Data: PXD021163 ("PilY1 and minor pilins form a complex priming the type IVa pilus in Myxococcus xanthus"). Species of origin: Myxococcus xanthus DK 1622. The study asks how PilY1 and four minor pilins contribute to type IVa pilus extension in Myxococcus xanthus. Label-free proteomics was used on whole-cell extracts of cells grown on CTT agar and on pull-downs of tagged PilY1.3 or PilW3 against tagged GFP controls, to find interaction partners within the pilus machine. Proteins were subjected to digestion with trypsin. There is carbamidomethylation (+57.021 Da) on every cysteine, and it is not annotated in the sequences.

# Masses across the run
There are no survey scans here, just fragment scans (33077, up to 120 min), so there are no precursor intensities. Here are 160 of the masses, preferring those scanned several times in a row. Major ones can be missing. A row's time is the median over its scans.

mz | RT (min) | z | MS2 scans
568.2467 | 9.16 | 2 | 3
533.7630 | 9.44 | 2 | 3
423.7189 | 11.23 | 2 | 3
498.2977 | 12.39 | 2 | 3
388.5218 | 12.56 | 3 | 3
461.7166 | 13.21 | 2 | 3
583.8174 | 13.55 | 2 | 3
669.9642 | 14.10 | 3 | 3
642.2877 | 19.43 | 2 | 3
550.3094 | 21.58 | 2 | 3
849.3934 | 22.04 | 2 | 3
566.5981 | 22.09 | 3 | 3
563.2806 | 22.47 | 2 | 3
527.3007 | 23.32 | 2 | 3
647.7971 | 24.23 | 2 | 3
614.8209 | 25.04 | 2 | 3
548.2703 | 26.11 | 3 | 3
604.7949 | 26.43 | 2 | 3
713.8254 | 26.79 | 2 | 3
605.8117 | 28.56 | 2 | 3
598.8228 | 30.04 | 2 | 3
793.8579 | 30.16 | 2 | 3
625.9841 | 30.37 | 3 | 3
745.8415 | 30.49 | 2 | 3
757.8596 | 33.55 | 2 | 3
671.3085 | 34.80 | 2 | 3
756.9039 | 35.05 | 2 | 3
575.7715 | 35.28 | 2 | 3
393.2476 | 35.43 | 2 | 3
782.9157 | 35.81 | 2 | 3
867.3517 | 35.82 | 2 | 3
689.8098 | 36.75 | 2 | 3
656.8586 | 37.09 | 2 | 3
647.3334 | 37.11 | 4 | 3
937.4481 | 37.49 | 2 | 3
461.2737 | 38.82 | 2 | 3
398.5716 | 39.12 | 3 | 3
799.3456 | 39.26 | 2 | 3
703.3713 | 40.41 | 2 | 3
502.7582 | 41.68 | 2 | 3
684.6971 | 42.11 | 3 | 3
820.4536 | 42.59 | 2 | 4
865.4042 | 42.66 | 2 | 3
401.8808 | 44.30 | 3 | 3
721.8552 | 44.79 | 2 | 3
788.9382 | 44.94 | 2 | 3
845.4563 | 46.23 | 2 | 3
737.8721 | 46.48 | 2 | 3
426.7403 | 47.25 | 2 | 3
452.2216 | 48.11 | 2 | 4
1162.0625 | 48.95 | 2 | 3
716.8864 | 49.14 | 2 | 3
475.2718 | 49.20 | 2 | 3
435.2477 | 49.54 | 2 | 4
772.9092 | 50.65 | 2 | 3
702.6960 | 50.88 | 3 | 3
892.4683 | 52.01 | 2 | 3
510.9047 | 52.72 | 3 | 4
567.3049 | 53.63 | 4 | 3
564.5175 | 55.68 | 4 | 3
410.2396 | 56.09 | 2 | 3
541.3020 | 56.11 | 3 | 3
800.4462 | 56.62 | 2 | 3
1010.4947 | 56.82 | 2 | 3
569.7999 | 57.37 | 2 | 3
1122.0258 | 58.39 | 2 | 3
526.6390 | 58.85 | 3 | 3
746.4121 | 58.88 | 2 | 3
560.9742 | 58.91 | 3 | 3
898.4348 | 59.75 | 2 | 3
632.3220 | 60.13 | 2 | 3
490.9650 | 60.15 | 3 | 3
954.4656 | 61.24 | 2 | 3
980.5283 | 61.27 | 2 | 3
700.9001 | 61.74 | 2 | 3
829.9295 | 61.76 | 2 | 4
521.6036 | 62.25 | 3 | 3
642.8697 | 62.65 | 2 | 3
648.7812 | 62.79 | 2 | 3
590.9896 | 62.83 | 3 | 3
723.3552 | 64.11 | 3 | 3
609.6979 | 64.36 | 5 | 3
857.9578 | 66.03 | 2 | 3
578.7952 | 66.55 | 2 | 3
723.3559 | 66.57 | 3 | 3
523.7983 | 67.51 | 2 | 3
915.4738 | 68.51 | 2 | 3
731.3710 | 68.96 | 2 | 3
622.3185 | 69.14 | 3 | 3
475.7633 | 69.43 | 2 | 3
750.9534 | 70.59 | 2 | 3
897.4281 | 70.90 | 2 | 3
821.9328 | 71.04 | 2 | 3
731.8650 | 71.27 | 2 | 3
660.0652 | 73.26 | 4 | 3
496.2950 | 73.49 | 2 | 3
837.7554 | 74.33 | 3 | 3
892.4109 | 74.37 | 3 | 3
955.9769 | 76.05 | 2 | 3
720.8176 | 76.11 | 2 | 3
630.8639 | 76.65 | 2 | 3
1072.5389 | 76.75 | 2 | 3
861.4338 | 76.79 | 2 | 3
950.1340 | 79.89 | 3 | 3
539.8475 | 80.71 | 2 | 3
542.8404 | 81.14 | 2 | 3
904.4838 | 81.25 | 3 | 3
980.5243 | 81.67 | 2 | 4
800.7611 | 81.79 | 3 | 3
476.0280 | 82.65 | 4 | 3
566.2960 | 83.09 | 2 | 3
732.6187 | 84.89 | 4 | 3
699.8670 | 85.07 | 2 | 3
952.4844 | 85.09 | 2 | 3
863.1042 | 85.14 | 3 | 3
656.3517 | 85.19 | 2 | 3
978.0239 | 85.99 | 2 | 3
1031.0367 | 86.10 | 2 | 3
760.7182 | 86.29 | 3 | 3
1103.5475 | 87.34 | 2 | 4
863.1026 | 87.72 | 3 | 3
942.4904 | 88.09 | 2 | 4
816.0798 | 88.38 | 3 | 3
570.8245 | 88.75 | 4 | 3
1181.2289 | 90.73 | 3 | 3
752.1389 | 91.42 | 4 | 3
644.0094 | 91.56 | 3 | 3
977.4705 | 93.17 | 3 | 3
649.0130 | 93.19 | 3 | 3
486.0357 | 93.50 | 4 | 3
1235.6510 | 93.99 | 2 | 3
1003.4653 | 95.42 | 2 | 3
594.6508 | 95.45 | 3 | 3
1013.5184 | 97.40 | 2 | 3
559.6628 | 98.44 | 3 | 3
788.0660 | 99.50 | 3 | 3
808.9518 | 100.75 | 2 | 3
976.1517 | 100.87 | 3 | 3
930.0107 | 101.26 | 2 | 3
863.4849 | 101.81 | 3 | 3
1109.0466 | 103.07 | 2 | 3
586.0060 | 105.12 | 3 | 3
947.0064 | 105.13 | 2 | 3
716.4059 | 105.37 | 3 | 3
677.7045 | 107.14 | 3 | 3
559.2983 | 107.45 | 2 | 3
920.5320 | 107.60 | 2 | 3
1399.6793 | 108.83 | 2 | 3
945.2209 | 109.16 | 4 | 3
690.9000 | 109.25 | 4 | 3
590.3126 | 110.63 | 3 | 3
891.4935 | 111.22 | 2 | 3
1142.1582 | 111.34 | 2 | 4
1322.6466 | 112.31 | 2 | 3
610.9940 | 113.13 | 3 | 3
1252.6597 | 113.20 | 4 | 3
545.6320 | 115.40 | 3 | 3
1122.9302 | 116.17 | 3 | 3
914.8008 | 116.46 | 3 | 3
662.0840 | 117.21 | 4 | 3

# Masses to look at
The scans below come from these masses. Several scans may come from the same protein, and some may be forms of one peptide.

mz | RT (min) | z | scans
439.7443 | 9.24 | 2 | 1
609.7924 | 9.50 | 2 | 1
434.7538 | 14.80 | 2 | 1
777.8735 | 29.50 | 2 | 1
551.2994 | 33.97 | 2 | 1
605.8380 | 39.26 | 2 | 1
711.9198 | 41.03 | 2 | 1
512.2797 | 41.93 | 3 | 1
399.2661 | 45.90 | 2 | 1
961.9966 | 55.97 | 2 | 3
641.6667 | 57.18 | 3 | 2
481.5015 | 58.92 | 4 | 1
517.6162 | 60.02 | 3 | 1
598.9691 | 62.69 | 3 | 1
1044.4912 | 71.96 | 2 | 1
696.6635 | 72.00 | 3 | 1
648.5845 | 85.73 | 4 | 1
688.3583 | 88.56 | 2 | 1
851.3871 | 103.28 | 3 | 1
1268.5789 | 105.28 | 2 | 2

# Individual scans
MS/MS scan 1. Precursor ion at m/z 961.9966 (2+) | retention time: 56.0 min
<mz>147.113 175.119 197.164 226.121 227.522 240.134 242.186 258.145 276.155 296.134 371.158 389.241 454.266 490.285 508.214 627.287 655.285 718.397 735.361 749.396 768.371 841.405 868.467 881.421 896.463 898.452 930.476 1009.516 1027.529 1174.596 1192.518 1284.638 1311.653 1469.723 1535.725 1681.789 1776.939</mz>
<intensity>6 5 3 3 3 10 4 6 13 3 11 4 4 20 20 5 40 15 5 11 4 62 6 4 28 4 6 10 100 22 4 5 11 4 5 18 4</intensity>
Match: KIPDSAHFPPDIDTLEK (confidence 0.99)
Peaks accounted for: 147.113: y1 | 276.155: y2 | 389.241: y3 | 490.285: y4 | 718.397: y6 | 930.476: y8 | 1027.529: y9 | 1174.596: y10 | 1311.653: y11 | 1469.723: y13 | 735.361: y13(2+) | 1681.789: y15 | 841.405: y15(2+) | 242.186: b2 | 454.266: b4 | 749.396: b7 | 896.463: b8 | 258.145: y2-H2O | 1009.516: y9-H2O | 868.467: a8 | 296.134: int(SAH) | 371.158: int(PDSA) | 508.214: int(PDSAH) | 655.285: int(PDSAHF)

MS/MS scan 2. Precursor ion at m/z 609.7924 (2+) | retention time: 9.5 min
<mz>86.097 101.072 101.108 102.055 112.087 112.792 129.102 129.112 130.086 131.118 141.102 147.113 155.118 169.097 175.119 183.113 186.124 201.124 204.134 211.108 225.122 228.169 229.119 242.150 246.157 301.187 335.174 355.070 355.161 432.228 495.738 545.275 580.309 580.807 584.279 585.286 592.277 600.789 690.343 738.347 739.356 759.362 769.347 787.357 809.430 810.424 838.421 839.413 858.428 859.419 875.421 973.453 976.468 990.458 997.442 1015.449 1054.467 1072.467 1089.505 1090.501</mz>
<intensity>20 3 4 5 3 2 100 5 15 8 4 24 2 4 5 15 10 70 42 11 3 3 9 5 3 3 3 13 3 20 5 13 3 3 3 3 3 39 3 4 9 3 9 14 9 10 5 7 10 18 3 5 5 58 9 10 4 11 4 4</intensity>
Match: EVGSEREPMGK (confidence 0.99)
Peaks accounted for: 147.113: y1 | 204.134: y2 | 335.174: y3 | 432.228: y4 | 990.458: y9 | 495.738: y9(2+) | 545.275: y10(2+) | 229.119: b2 | 787.357: b7 | 1015.449: b9 | 1072.467: b10 | 129.102: y1-H2O | 130.086: y1-NH3 | 186.124: y2-H2O | 973.453: y9-NH3 | 211.108: b2-H2O | 355.161: b4-H2O | 769.347: b7-H2O | 997.442: b9-H2O | 1054.467: b10-H2O | 102.055: a1 | 201.124: a2 | 759.362: a7 | 600.789: precursor-H2O(2+) | 101.108: imm K | 112.087: imm R-NH3
Probably co-isolated: RPGSGEPGVKPATGSSGPGK, 3+, precursor 608.32. Ions: 301.187: y3 | 584.279: b6 | 690.343: y8 | 858.428: y10

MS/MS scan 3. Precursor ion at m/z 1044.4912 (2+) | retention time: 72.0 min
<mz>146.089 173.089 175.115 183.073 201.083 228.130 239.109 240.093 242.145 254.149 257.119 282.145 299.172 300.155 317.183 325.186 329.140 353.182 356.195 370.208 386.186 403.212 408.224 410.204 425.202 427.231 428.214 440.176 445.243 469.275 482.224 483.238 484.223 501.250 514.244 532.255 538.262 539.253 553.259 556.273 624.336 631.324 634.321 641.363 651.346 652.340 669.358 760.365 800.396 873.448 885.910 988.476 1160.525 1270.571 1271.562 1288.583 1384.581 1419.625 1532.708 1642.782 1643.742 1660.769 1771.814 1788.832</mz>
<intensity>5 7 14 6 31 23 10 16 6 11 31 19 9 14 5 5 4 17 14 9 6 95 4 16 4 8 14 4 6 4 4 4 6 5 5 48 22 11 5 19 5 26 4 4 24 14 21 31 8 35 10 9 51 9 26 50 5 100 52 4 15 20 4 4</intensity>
Match: EAVQQLMQDGDIEVEPMR (confidence 0.99)
Peaks accounted for: 403.212: y3 | 532.255: y4 | 631.324: y5 | 760.365: y6 | 873.448: y7 | 988.476: y8 | 1160.525: y10 | 1288.583: y11 | 1419.625: y12 | 1532.708: y13 | 1660.769: y14 | 1788.832: y15 | 300.155: b3 | 428.214: b4 | 556.273: b5 | 669.358: b6 | 800.396: b7 | 386.186: y3-NH3 | 514.244: y4-H2O | 1270.571: y11-H2O | 1271.562: y11-NH3 | 1643.742: y14-NH3 | 885.910: y15-H2O(2+) | 282.145: b3-H2O | 410.204: b4-H2O | 538.262: b5-H2O | 651.346: b6-H2O | 641.363: a6 | 299.172: int(AVQ) | 356.195: int(VQQ) | 370.208: int(QQL) | 427.231: int(AVQQ) | 469.275: int(VQQL) | 501.250: int(QQLM)

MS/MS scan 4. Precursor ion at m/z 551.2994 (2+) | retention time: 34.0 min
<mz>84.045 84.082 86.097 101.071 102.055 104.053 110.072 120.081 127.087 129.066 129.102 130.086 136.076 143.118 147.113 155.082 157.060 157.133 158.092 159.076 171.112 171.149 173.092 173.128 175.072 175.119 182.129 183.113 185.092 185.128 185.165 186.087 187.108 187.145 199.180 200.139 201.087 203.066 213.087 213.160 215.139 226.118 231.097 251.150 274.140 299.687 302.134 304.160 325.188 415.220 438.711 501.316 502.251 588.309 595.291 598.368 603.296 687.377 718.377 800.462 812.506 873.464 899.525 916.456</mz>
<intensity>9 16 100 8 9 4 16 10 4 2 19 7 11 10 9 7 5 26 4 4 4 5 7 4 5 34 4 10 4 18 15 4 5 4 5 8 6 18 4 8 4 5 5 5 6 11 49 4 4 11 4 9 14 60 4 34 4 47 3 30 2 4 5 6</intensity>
Match: SDVLVGQVER (confidence 0.99)
Peaks accounted for: 175.119: y1 | 304.160: y2 | 588.309: y5 | 687.377: y6 | 800.462: y7 | 899.525: y8 | 203.066: b2 | 302.134: b3 | 415.220: b4 | 158.092: y1-NH3 | 175.072: a2 | 274.140: a3 | 185.165: int(VL-CO) | 186.087: int(GQ) | 213.160: int(VL) | 84.045: imm E-H2O | 86.097: imm L/I | 101.071: imm Q | 102.055: imm E

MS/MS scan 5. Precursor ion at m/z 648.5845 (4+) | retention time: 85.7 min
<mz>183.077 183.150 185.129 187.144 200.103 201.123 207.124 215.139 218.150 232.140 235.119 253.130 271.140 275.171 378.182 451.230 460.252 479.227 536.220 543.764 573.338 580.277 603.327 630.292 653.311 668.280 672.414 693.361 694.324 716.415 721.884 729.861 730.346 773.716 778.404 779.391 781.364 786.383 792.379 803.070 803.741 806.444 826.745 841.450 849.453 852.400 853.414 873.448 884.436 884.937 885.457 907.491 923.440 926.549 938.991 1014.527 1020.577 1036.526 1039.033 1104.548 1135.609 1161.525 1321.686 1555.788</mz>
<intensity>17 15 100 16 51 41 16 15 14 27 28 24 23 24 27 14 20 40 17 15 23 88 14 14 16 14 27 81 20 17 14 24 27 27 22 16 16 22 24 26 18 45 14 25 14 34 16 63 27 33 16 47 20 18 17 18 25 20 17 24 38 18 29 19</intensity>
Match: LAAQMAEHLAPHWDLTLLTTCAK (confidence 0.99)
Peaks accounted for: 218.150: y2 | 378.182: y3 | 479.227: y4 | 580.277: y5 | 693.361: y6 | 806.444: y7 | 907.491: y8 | 1020.577: y9 | 1135.609: y10 | 1321.686: y11 | 1555.788: y13 | 778.404: y13(2+) | 938.991: y16(2+) | 1039.033: y18(2+) | 1104.548: y19(2+) | 779.391: y20(3+) | 803.070: y21(3+) | 826.745: y22(3+) | 185.129: b2 | 852.400: b8 | 1036.526: b10 | 786.383: b14(2+) | 201.123: y2-NH3 | 884.436: b16-H2O(2+) | 884.937: b16-NH3(2+) | 187.144: int(LT-CO) | 200.103: int(AQ) | 207.124: int(PH-CO) | 215.139: int(LT) | 235.119: int(PH) | 271.140: int(AAQ) | 451.230: int(AEHL)

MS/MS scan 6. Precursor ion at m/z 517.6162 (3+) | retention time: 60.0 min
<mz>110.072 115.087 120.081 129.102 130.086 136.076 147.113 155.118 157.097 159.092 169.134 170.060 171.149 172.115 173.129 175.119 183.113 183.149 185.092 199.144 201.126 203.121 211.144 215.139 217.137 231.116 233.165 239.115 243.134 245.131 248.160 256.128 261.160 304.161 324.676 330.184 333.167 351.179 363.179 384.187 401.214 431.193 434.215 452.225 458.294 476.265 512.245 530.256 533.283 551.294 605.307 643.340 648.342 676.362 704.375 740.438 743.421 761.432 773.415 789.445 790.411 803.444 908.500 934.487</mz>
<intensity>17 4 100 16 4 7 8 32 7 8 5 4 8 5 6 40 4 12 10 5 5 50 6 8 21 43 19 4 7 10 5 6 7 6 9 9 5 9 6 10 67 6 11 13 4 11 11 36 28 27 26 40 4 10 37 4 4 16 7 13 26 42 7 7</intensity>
Match: NVHTVPLFIEPER (confidence 0.99)
Peaks accounted for: 175.119: y1 | 304.161: y2 | 401.214: y3 | 530.256: y4 | 643.340: y5 | 790.411: y6 | 351.179: b3 | 452.225: b4 | 551.294: b5 | 648.342: b6 | 324.676: b6(2+) | 761.432: b7 | 908.500: b8 | 384.187: y3-NH3 | 512.245: y4-H2O | 333.167: b3-H2O | 434.215: b4-H2O | 533.283: b5-H2O | 743.421: b7-H2O | 183.149: int(PL-CO) | 211.144: int(PL) | 215.139: int(IE-CO) | 233.165: int(LF-CO) | 239.115: int(HT) | 243.134: int(IE) | 261.160: int(LF) | 110.072: imm H | 120.081: imm F
Probably co-isolated: VMVVEIMGR, 2+, precursor 517.28. Ions: 231.116: b2 | 330.184: b3 | 363.179: y3 | 476.265: y4 | 605.307: y5 | 704.375: y6 | 803.444: y7 | 934.487: y8

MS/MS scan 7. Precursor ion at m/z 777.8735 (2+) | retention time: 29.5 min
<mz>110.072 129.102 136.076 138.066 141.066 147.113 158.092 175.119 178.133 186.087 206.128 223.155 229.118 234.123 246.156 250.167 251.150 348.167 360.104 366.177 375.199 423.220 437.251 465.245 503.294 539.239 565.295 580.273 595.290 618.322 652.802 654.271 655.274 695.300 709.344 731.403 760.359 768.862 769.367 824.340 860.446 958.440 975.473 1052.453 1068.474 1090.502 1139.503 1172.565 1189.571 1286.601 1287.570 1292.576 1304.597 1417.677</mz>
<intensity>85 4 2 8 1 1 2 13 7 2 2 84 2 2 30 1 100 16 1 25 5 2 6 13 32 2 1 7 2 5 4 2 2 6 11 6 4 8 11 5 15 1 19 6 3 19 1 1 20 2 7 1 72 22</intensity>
Match: HLDVDDEIDKEAR (confidence 0.99)
Peaks accounted for: 175.119: y1 | 246.156: y2 | 375.199: y3 | 503.294: y4 | 618.322: y5 | 731.403: y6 | 860.446: y7 | 975.473: y8 | 1090.502: y9 | 1189.571: y10 | 595.290: y10(2+) | 1304.597: y11 | 652.802: y11(2+) | 1417.677: y12 | 709.344: y12(2+) | 251.150: b2 | 366.177: b3 | 465.245: b4 | 580.273: b5 | 695.300: b6 | 824.340: b7 | 1052.453: b9 | 158.092: y1-NH3 | 958.440: y8-NH3 | 1287.570: y11-NH3 | 348.167: b3-H2O | 223.155: a2 | 437.251: a4 | 768.862: precursor-H2O(2+) | 769.367: precursor-NH3(2+) | 229.118: int(LD) | 360.104: int(DDE) | 110.072: imm H

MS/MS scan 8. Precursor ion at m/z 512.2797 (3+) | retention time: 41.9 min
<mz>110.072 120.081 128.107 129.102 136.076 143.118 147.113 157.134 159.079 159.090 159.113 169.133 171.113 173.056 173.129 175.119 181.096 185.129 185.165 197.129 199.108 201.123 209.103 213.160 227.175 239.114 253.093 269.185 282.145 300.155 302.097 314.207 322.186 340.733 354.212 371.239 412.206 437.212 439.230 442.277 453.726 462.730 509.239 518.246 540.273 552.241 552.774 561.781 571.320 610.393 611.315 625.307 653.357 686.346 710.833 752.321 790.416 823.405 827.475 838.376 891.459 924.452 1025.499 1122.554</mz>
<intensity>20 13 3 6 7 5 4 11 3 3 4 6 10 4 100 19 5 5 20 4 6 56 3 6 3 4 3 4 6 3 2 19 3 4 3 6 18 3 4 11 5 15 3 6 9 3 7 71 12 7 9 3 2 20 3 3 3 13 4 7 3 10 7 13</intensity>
Match: SLLVPTTHDEAPVR (confidence 0.99)
Peaks accounted for: 175.119: y1 | 371.239: y3 | 442.277: y4 | 571.320: y5 | 686.346: y6 | 823.405: y7 | 412.206: y7(2+) | 924.452: y8 | 462.730: y8(2+) | 1025.499: y9 | 1122.554: y10 | 561.781: y10(2+) | 611.315: y11(2+) | 201.123: b2 | 314.207: b3 | 354.212: y3-NH3 | 453.726: y8-H2O(2+) | 552.774: y10-H2O(2+) | 173.129: a2 | 169.133: int(VP-CO) | 171.113: int(PT-CO) | 181.096: int(PT-H2O) | 185.165: int(LV-CO) | 197.129: int(VP) | 199.108: int(PT) | 213.160: int(LV) | 227.175: int(LL) | 239.114: int(TH) | 253.093: int(HD) | 282.145: int(PTT-H2O) | 300.155: int(PTT) | 437.212: int(PTTH) | 552.241: int(PTTHD) | 110.072: imm H

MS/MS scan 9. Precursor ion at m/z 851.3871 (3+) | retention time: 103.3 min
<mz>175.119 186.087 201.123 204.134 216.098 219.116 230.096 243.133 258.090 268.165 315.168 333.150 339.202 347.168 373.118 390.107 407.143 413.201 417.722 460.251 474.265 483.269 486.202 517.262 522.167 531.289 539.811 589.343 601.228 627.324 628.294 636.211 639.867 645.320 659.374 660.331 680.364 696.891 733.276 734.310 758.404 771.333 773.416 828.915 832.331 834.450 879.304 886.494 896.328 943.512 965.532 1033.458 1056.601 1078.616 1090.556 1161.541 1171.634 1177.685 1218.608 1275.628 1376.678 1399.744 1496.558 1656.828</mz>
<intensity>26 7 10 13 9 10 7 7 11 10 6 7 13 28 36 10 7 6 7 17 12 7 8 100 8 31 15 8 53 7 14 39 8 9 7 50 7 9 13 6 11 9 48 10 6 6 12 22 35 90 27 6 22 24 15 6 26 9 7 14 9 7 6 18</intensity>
Match: M[+15.9949]VCDNPYPCDLDLGLIEAIGDR (confidence 0.99)
Peaks accounted for: 175.119: y1 | 347.168: y3 | 460.251: y4 | 531.289: y5 | 660.331: y6 | 773.416: y7 | 886.494: y8 | 1056.601: y10 | 1171.634: y11 | 1399.744: y13 | 1656.828: y15 | 828.915: y15(2+) | 407.143: b3 | 522.167: b4 | 636.211: b5 | 896.328: b7 | 1496.558: b12 | 832.331: b7-CH4SO | 879.304: b7-NH3 | 219.116: a2 | 230.096: int(PC-CO) | 243.133: int(IE) | 258.090: int(PC) | 373.118: int(PCD) | 390.107: int(CDN) | 486.202: int(PCDL) | 601.228: int(PCDLD)
Probably co-isolated: APVAPSEVTLLVTGGAFGQLQPSEGK, 3+, precursor 851.79. Ions: 204.134: y2 | 268.165: b3 | 339.202: b4 | 517.262: y5 | 645.320: y6 | 758.404: y7 | 965.532: b10 | 1078.616: b11 | 1090.556: y10 | 1177.685: b12 | 1218.608: y12 | 1275.628: y13 | 1376.678: y14

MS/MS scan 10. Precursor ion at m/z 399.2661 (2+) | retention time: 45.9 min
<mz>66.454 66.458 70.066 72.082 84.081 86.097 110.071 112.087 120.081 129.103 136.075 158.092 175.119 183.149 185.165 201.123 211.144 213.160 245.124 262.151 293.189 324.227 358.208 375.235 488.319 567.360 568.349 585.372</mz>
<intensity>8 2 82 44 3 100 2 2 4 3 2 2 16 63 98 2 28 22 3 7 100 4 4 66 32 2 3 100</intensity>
Match: VIPIISR (confidence 0.99)
Peaks accounted for: 175.119: y1 | 262.151: y2 | 375.235: y3 | 488.319: y4 | 585.372: y5 | 293.189: y5(2+) | 213.160: b2 | 158.092: y1-NH3 | 245.124: y2-NH3 | 358.208: y3-NH3 | 567.360: y5-H2O | 568.349: y5-NH3 | 185.165: a2 | 183.149: int(IP-CO) | 201.123: int(IS) | 211.144: int(IP) | 324.227: int(IPI) | 70.066: imm P | 72.082: imm V | 86.097: imm L/I | 112.087: imm R-NH3

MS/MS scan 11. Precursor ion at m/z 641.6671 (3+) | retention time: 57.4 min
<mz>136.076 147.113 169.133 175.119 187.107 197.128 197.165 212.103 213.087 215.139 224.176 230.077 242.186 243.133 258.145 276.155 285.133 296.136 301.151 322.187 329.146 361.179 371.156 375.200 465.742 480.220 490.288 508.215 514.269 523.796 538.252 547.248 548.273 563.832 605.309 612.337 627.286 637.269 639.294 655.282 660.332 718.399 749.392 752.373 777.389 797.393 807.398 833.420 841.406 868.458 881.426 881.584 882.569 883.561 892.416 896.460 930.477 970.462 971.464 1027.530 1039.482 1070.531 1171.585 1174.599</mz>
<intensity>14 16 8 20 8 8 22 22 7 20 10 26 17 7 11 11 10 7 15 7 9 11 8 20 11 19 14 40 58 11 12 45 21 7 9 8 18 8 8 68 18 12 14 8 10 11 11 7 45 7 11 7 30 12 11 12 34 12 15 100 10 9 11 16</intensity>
Same neutral mass as scan 1, at another charge. Shared peaks include scan 1's y1, y2, y4, y6, y8, y9, y10 and y15(2+).
Match: KIPDSAHFPPDIDTLEK (confidence 0.99)
Peaks accounted for: 147.113: y1 | 276.155: y2 | 490.288: y4 | 605.309: y5 | 718.399: y6 | 833.420: y7 | 930.477: y8 | 465.742: y8(2+) | 1027.530: y9 | 514.269: y9(2+) | 1174.599: y10 | 841.406: y15(2+) | 242.186: b2 | 612.337: b6 | 749.392: b7 | 375.200: b7(2+) | 896.460: b8 | 258.145: y2-H2O | 224.176: b2-H2O | 296.136: int(SAH) | 371.156: int(PDSA) | 508.215: int(PDSAH) | 538.252: int(PPDID) | 639.294: int(PPDIDT) | 655.282: int(PDSAHF)

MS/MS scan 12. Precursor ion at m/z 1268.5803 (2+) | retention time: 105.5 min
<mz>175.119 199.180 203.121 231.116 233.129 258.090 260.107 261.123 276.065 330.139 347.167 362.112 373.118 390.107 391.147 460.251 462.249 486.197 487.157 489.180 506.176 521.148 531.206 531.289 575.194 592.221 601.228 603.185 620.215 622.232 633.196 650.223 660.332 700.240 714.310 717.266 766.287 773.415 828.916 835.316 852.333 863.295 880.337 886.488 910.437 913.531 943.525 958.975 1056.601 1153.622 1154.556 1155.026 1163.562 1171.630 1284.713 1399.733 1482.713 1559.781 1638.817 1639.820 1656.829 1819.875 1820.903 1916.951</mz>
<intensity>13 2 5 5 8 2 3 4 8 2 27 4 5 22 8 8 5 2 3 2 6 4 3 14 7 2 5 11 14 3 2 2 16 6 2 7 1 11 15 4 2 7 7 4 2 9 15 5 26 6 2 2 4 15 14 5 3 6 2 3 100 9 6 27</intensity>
Relative to scan 9, the neutral mass is about 15.99 Da lighter. Shared peaks include that scan's y6, y7, y8, y10, y11, y13, y15 and y15(2+). Shifted by that mass: that scan's b3 to 391.147, b4 to 506.176, b5 to 620.215, b7 to 880.337.
Match: MVCDNPYPCDLDLGLIEAIGDR (confidence 0.99)
Peaks accounted for: 175.119: y1 | 347.167: y3 | 460.251: y4 | 531.289: y5 | 660.332: y6 | 773.415: y7 | 886.488: y8 | 943.525: y9 | 1056.601: y10 | 1171.630: y11 | 1284.713: y12 | 1399.733: y13 | 1559.781: y14 | 1656.829: y15 | 828.916: y15(2+) | 1819.875: y16 | 910.437: y16(2+) | 1916.951: y17 | 958.975: y17(2+) | 231.116: b2 | 391.147: b3 | 506.176: b4 | 620.215: b5 | 717.266: b6 | 880.337: b7 | 330.139: y3-NH3 | 1153.622: y11-H2O | 1638.817: y15-H2O | 1639.820: y15-NH3 | 603.185: b5-NH3 | 700.240: b6-NH3 | 863.295: b7-NH3 | 203.121: a2 | 592.221: a5 | 852.333: a7 | 233.129: int(PY-CO) | 258.090: int(PC) | 260.107: int(VC) | 261.123: int(PY) | 276.065: int(CD) | 373.118: int(PCD) | 390.107: int(CDN) | 489.180: int(VCDN) | 601.228: int(PCDLD) | 714.310: int(PCDLDL)

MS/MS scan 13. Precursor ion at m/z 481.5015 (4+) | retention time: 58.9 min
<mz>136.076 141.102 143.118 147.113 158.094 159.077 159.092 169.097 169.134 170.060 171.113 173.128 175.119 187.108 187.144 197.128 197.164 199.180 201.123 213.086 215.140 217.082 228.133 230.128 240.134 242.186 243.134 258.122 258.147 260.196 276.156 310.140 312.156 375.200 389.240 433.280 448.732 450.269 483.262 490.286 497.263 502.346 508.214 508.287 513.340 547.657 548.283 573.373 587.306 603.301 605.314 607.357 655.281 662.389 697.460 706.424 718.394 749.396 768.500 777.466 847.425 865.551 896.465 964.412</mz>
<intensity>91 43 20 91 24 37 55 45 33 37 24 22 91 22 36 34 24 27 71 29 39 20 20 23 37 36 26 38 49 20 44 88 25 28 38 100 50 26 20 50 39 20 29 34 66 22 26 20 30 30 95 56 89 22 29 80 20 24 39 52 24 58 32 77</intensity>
Same neutral mass as scan 1, at another charge, but 3 min later. Shared peaks include that scan's b2, b7, b8, y1, y2, y3, y4 and y6.
Match: KIPDSAHFPPDIDTLEK (confidence 0.99)
Peaks accounted for: 147.113: y1 | 276.156: y2 | 389.240: y3 | 490.286: y4 | 605.314: y5 | 718.394: y6 | 242.186: b2 | 749.396: b7 | 375.200: b7(2+) | 896.465: b8 | 448.732: b8(2+) | 497.263: b9(2+) | 603.301: b11(2+) | 258.147: y2-H2O | 587.306: y5-H2O | 310.140: int(PPD) | 508.214: int(PDSAH) | 655.281: int(PDSAHF)

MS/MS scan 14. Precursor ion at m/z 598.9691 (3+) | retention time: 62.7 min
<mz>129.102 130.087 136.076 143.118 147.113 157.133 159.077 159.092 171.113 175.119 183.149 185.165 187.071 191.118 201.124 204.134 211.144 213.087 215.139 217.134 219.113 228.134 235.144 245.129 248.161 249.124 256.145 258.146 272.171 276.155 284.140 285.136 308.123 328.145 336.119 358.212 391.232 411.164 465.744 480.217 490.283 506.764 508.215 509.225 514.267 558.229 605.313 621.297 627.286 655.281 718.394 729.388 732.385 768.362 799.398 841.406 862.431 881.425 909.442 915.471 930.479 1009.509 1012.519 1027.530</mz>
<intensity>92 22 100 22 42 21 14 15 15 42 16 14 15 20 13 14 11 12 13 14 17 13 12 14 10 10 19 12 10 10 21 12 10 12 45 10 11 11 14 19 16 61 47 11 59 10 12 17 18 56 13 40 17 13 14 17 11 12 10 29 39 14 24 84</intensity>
Relative to scan 13, the neutral mass is about 128.09 Da lighter. Shared peaks include scan 13's y1, y2, y4, y5 and y6. Moved by the same mass: scan 13's b7 to 621.297 (b6 here), b8 to 768.362 (b7 here).
Match: IPDSAHFPPDIDTLEK (confidence 0.99)
Peaks accounted for: 147.113: y1 | 276.155: y2 | 490.283: y4 | 605.313: y5 | 718.394: y6 | 930.479: y8 | 465.744: y8(2+) | 1027.530: y9 | 514.267: y9(2+) | 841.406: y15(2+) | 211.144: b2 | 621.297: b6 | 768.362: b7 | 129.102: y1-H2O | 130.087: y1-NH3 | 258.146: y2-H2O | 1009.509: y9-H2O | 183.149: a2 | 411.164: int(DSAH) | 508.215: int(PDSAH) | 655.281: int(PDSAHF)

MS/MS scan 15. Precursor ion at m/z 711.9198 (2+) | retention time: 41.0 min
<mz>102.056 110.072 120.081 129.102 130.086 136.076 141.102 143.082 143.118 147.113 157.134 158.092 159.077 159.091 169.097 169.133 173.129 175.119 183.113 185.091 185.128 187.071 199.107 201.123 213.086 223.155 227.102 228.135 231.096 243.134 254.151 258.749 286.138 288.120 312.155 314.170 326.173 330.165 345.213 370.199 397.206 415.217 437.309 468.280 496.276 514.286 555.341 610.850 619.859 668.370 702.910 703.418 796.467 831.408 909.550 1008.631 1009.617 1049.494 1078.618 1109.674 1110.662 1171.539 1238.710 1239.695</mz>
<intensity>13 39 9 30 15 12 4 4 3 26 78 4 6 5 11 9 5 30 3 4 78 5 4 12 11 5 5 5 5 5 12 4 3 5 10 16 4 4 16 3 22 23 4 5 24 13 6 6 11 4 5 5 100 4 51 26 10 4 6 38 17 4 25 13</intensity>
Match: ALETVLPRPTPTK (confidence 0.99)
Peaks accounted for: 147.113: y1 | 345.213: y3 | 796.467: y7 | 909.550: y8 | 1109.674: y10 | 555.341: y10(2+) | 1238.710: y11 | 619.859: y11(2+) | 185.128: b2 | 314.170: b3 | 415.217: b4 | 514.286: b5 | 1078.618: b10 | 129.102: y1-H2O | 130.086: y1-NH3 | 610.850: y11-H2O(2+) | 397.206: b4-H2O | 496.276: b5-H2O | 157.134: a2 | 702.910: precursor-H2O(2+) | 173.129: int(TV-CO) | 183.113: int(TV-H2O) | 199.107: int(PT) | 201.123: int(TV) | 213.086: int(ET-H2O) | 231.096: int(ET) | 243.134: int(LE) | 312.155: int(ETV-H2O) | 330.165: int(ETV) | 102.056: imm E | 703.418: precursor-H2O(2+) M+1

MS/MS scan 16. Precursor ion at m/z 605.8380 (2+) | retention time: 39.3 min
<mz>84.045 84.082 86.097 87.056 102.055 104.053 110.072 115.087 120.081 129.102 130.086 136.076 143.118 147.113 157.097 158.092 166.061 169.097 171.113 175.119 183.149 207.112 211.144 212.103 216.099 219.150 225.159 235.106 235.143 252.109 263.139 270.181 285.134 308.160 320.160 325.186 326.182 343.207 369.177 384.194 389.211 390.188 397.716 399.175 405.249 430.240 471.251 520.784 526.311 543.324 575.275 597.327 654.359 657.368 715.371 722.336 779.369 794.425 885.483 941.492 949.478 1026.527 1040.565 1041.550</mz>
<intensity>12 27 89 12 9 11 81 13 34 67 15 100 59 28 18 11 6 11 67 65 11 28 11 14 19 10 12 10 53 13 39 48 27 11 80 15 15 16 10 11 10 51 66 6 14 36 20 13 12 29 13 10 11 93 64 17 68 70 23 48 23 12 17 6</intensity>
Match: GIVFHNISPAR (confidence 0.99)
Peaks accounted for: 175.119: y1 | 343.207: y3 | 430.240: y4 | 543.324: y5 | 657.368: y6 | 794.425: y7 | 397.716: y7(2+) | 941.492: y8 | 471.251: y8(2+) | 1040.565: y9 | 520.784: y9(2+) | 171.113: b2 | 270.181: b3 | 158.092: y1-NH3 | 326.182: y3-NH3 | 143.118: a2 | 597.327: precursor-NH3(2+) | 169.097: int(PA) | 252.109: int(HN) | 285.134: int(FH) | 399.175: int(FHN) | 86.097: imm L/I | 87.056: imm N | 110.072: imm H | 120.081: imm F

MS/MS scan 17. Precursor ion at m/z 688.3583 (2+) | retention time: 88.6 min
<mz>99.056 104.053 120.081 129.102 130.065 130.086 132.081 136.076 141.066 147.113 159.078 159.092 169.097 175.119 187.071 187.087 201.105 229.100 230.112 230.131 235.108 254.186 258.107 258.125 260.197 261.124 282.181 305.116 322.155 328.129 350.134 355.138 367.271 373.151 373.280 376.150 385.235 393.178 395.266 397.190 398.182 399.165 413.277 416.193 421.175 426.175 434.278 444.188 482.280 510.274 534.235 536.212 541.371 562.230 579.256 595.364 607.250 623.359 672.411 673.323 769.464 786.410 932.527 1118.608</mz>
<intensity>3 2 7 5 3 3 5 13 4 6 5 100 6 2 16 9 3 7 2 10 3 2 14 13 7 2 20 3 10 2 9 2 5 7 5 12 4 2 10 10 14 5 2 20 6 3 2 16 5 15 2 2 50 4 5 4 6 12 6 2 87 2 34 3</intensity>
Match: ADAWYPMPALLK (confidence 0.99)
Peaks accounted for: 147.113: y1 | 260.197: y2 | 373.280: y3 | 541.371: y5 | 672.411: y6 | 769.464: y7 | 385.235: y7(2+) | 932.527: y8 | 1118.608: y9 | 187.071: b2 | 258.107: b3 | 444.188: b4 | 607.250: b5 | 129.102: y1-H2O | 130.086: y1-NH3 | 426.175: b4-H2O | 159.078: a2 | 230.112: a3 | 416.193: a4 | 579.256: a5 | 169.097: int(PA) | 201.105: int(PM-CO) | 229.100: int(PM) | 230.131: int(AW-CO) | 258.125: int(AW) | 261.124: int(YP) | 282.181: int(PAL) | 373.151: int(DAW) | 395.266: int(PALL) | 397.190: int(PMPA) | 510.274: int(PMPAL) | 536.212: int(DAWY) | 623.359: int(PMPALL) | 104.053: imm M | 136.076: imm Y | 159.092: imm W

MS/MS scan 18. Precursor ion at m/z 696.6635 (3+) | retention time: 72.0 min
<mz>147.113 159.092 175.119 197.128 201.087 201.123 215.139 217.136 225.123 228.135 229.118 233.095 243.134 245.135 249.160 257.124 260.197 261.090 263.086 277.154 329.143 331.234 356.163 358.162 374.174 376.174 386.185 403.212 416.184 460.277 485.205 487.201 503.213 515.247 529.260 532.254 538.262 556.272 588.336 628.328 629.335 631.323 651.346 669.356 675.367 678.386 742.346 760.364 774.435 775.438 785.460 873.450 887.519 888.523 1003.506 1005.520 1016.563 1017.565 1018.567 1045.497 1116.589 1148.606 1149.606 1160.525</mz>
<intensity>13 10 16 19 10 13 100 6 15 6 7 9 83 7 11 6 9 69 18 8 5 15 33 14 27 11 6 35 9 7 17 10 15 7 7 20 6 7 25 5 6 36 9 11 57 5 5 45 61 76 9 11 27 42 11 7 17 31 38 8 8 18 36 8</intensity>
The same neutral mass as scan 3, in a different charge state and at about the same time. The peaks in common include that scan's b5, b6, y3, y4, y5, y6, y7 and y10.
Match: EAVQQLMQDGDIEVEPMR (confidence 0.99)
Peaks accounted for: 175.119: y1 | 403.212: y3 | 532.254: y4 | 631.323: y5 | 760.364: y6 | 873.450: y7 | 1045.497: y9 | 1160.525: y10 | 201.087: b2 | 556.272: b5 | 669.356: b6 | 386.185: y3-NH3 | 538.262: b5-H2O | 651.346: b6-H2O
Probably co-isolated: ELMEIVSGAEALK, 2+, precursor 695.37. Ions: 147.113: y1 | 243.134: b2 | 260.197: y2 | 331.234: y3 | 374.174: b3 | 460.277: y4 | 503.213: b4 | 588.336: y6 | 675.367: y7 | 774.435: y8 | 887.519: y9 | 1016.563: y10

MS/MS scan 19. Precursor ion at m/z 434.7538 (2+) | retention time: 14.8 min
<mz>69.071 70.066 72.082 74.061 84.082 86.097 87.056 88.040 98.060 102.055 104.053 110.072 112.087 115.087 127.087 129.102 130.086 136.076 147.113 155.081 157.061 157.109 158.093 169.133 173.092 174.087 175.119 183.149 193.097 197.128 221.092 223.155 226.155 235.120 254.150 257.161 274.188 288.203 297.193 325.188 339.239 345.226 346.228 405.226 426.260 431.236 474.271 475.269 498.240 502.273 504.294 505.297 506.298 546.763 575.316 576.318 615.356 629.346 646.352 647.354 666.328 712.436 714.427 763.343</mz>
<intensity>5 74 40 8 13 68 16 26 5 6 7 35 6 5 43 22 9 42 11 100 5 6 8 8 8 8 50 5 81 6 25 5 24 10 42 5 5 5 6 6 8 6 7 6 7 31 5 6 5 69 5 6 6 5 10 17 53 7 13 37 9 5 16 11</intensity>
Match: GPVIAGQAR (confidence 0.99)
Peaks accounted for: 175.119: y1 | 431.236: y4 | 502.273: y5 | 615.356: y6 | 714.427: y7 | 155.081: b2 | 254.150: b3 | 157.109: y1-H2O | 158.093: y1-NH3 | 127.087: a2 | 226.155: a3 | 169.133: int(PV-CO) | 197.128: int(PV) | 70.066: imm P | 72.082: imm V | 86.097: imm L/I | 112.087: imm R-NH3
Probably co-isolated: GYATEAVR, 2+, precursor 433.72. Ions: 221.092: b2 | 274.188: y2 | 345.226: y3 | 474.271: y4 | 575.316: y5 | 646.352: y6

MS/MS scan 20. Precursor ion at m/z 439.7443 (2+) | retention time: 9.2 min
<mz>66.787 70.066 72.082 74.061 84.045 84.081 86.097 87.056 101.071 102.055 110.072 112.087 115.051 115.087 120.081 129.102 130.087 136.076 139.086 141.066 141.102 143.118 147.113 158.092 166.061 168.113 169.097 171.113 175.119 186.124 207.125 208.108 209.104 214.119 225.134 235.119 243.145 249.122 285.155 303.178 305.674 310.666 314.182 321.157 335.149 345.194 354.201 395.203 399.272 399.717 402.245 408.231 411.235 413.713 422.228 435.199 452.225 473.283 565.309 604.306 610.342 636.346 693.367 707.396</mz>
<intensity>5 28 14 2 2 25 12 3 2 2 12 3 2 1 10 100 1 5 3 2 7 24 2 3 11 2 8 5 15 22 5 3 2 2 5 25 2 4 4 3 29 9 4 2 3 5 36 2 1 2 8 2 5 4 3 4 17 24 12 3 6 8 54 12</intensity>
Match: GKGAIGGYR (confidence 0.99)
Peaks accounted for: 175.119: y1 | 395.203: y3 | 452.225: y4 | 565.309: y5 | 636.346: y6 | 693.367: y7 | 411.235: y8(2+) | 186.124: b2 | 243.145: b3 | 314.182: b4 | 158.092: y1-NH3 | 321.157: y2-NH3 | 435.199: y4-NH3 | 168.113: b2-H2O | 169.097: b2-NH3 | 225.134: b3-H2O | 84.081: imm K-NH3 | 86.097: imm L/I | 112.087: imm R-NH3 | 136.076: imm Y
Probably co-isolated: AVPHAVGAR, 2+, precursor 439.25. Ions: 171.113: b2 | 303.178: y3 | 402.245: y4 | 473.283: y5 | 610.342: y6 | 707.396: y7

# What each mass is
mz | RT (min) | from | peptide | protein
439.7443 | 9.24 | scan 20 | GKGAIGGYR | 4-vinyl reductase 4VR domain-containing protein (Q1CXK1)
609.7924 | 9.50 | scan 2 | EVGSEREPMGK | Glycosyl transferase, group 1 (Q1D1J0)
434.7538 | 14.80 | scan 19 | GPVIAGQAR | Glycosyl transferase, group 1 (Q1D1J0)
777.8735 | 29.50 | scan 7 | HLDVDDEIDKEAR | DUF507 domain-containing protein (Q1D920)
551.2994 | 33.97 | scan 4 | SDVLVGQVER | Glycosyl transferase, group 1 (Q1D1J0)
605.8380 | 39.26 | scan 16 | GIVFHNISPAR | Glycosyl transferase, group 1 (Q1D1J0)
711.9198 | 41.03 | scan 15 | ALETVLPRPTPTK | Glycosyl transferase, group 1 (Q1D1J0)
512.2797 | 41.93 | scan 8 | SLLVPTTHDEAPVR | Glycosyl transferase, group 1 (Q1D1J0)
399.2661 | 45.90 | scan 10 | VIPIISR | DUF507 domain-containing protein (Q1D920)
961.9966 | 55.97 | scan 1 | KIPDSAHFPPDIDTLEK | 4-vinyl reductase 4VR domain-containing protein (Q1CXK1)
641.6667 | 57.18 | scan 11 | KIPDSAHFPPDIDTLEK | 4-vinyl reductase 4VR domain-containing protein (Q1CXK1)
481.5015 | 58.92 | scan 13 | KIPDSAHFPPDIDTLEK | 4-vinyl reductase 4VR domain-containing protein (Q1CXK1)
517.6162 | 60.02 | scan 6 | NVHTVPLFIEPER | Glycosyl transferase, group 1 (Q1D1J0)
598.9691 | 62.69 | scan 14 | IPDSAHFPPDIDTLEK | 4-vinyl reductase 4VR domain-containing protein (Q1CXK1)
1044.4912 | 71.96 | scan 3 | EAVQQLMQDGDIEVEPMR | DUF507 domain-containing protein (Q1D920)
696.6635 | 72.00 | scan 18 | EAVQQLMQDGDIEVEPMR | DUF507 domain-containing protein (Q1D920)
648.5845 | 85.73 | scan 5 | LAAQMAEHLAPHWDLTLLTTCAK | Glycosyl transferase, group 1 (Q1D1J0)
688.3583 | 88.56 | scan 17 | ADAWYPMPALLK | 4-vinyl reductase 4VR domain-containing protein (Q1CXK1)
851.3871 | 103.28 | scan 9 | M[+15.9949]VCDNPYPCDLDLGLIEAIGDR | 4-vinyl reductase 4VR domain-containing protein (Q1CXK1)
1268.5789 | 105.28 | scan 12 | MVCDNPYPCDLDLGLIEAIGDR | 4-vinyl reductase 4VR domain-containing protein (Q1CXK1)

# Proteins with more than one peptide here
- Scans 1, 9, 11, 12, 13, 14, 17 and 20: 5 peptides of 4-vinyl reductase 4VR domain-containing protein (MXAN_6755, Q1CXK1). These scans cover residues 57-68, 88-104, 119-127 and 138-159 of its 191 residues.
- Scans 2, 4, 5, 6, 8, 15, 16 and 19: 8 peptides of Glycosyl transferase, group 1 (MXAN_5333, Q1D1J0). These scans cover residues 85-95, 141-153, 317-325, 342-354, 381-403, 504-517, 677-686 and 705-715 of its 746 residues.
- Scans 3, 7, 10 and 18: 3 peptides of DUF507 domain-containing protein (MXAN_2634, Q1D920). These scans cover residues 7-31 and 129-141 of its 172 residues.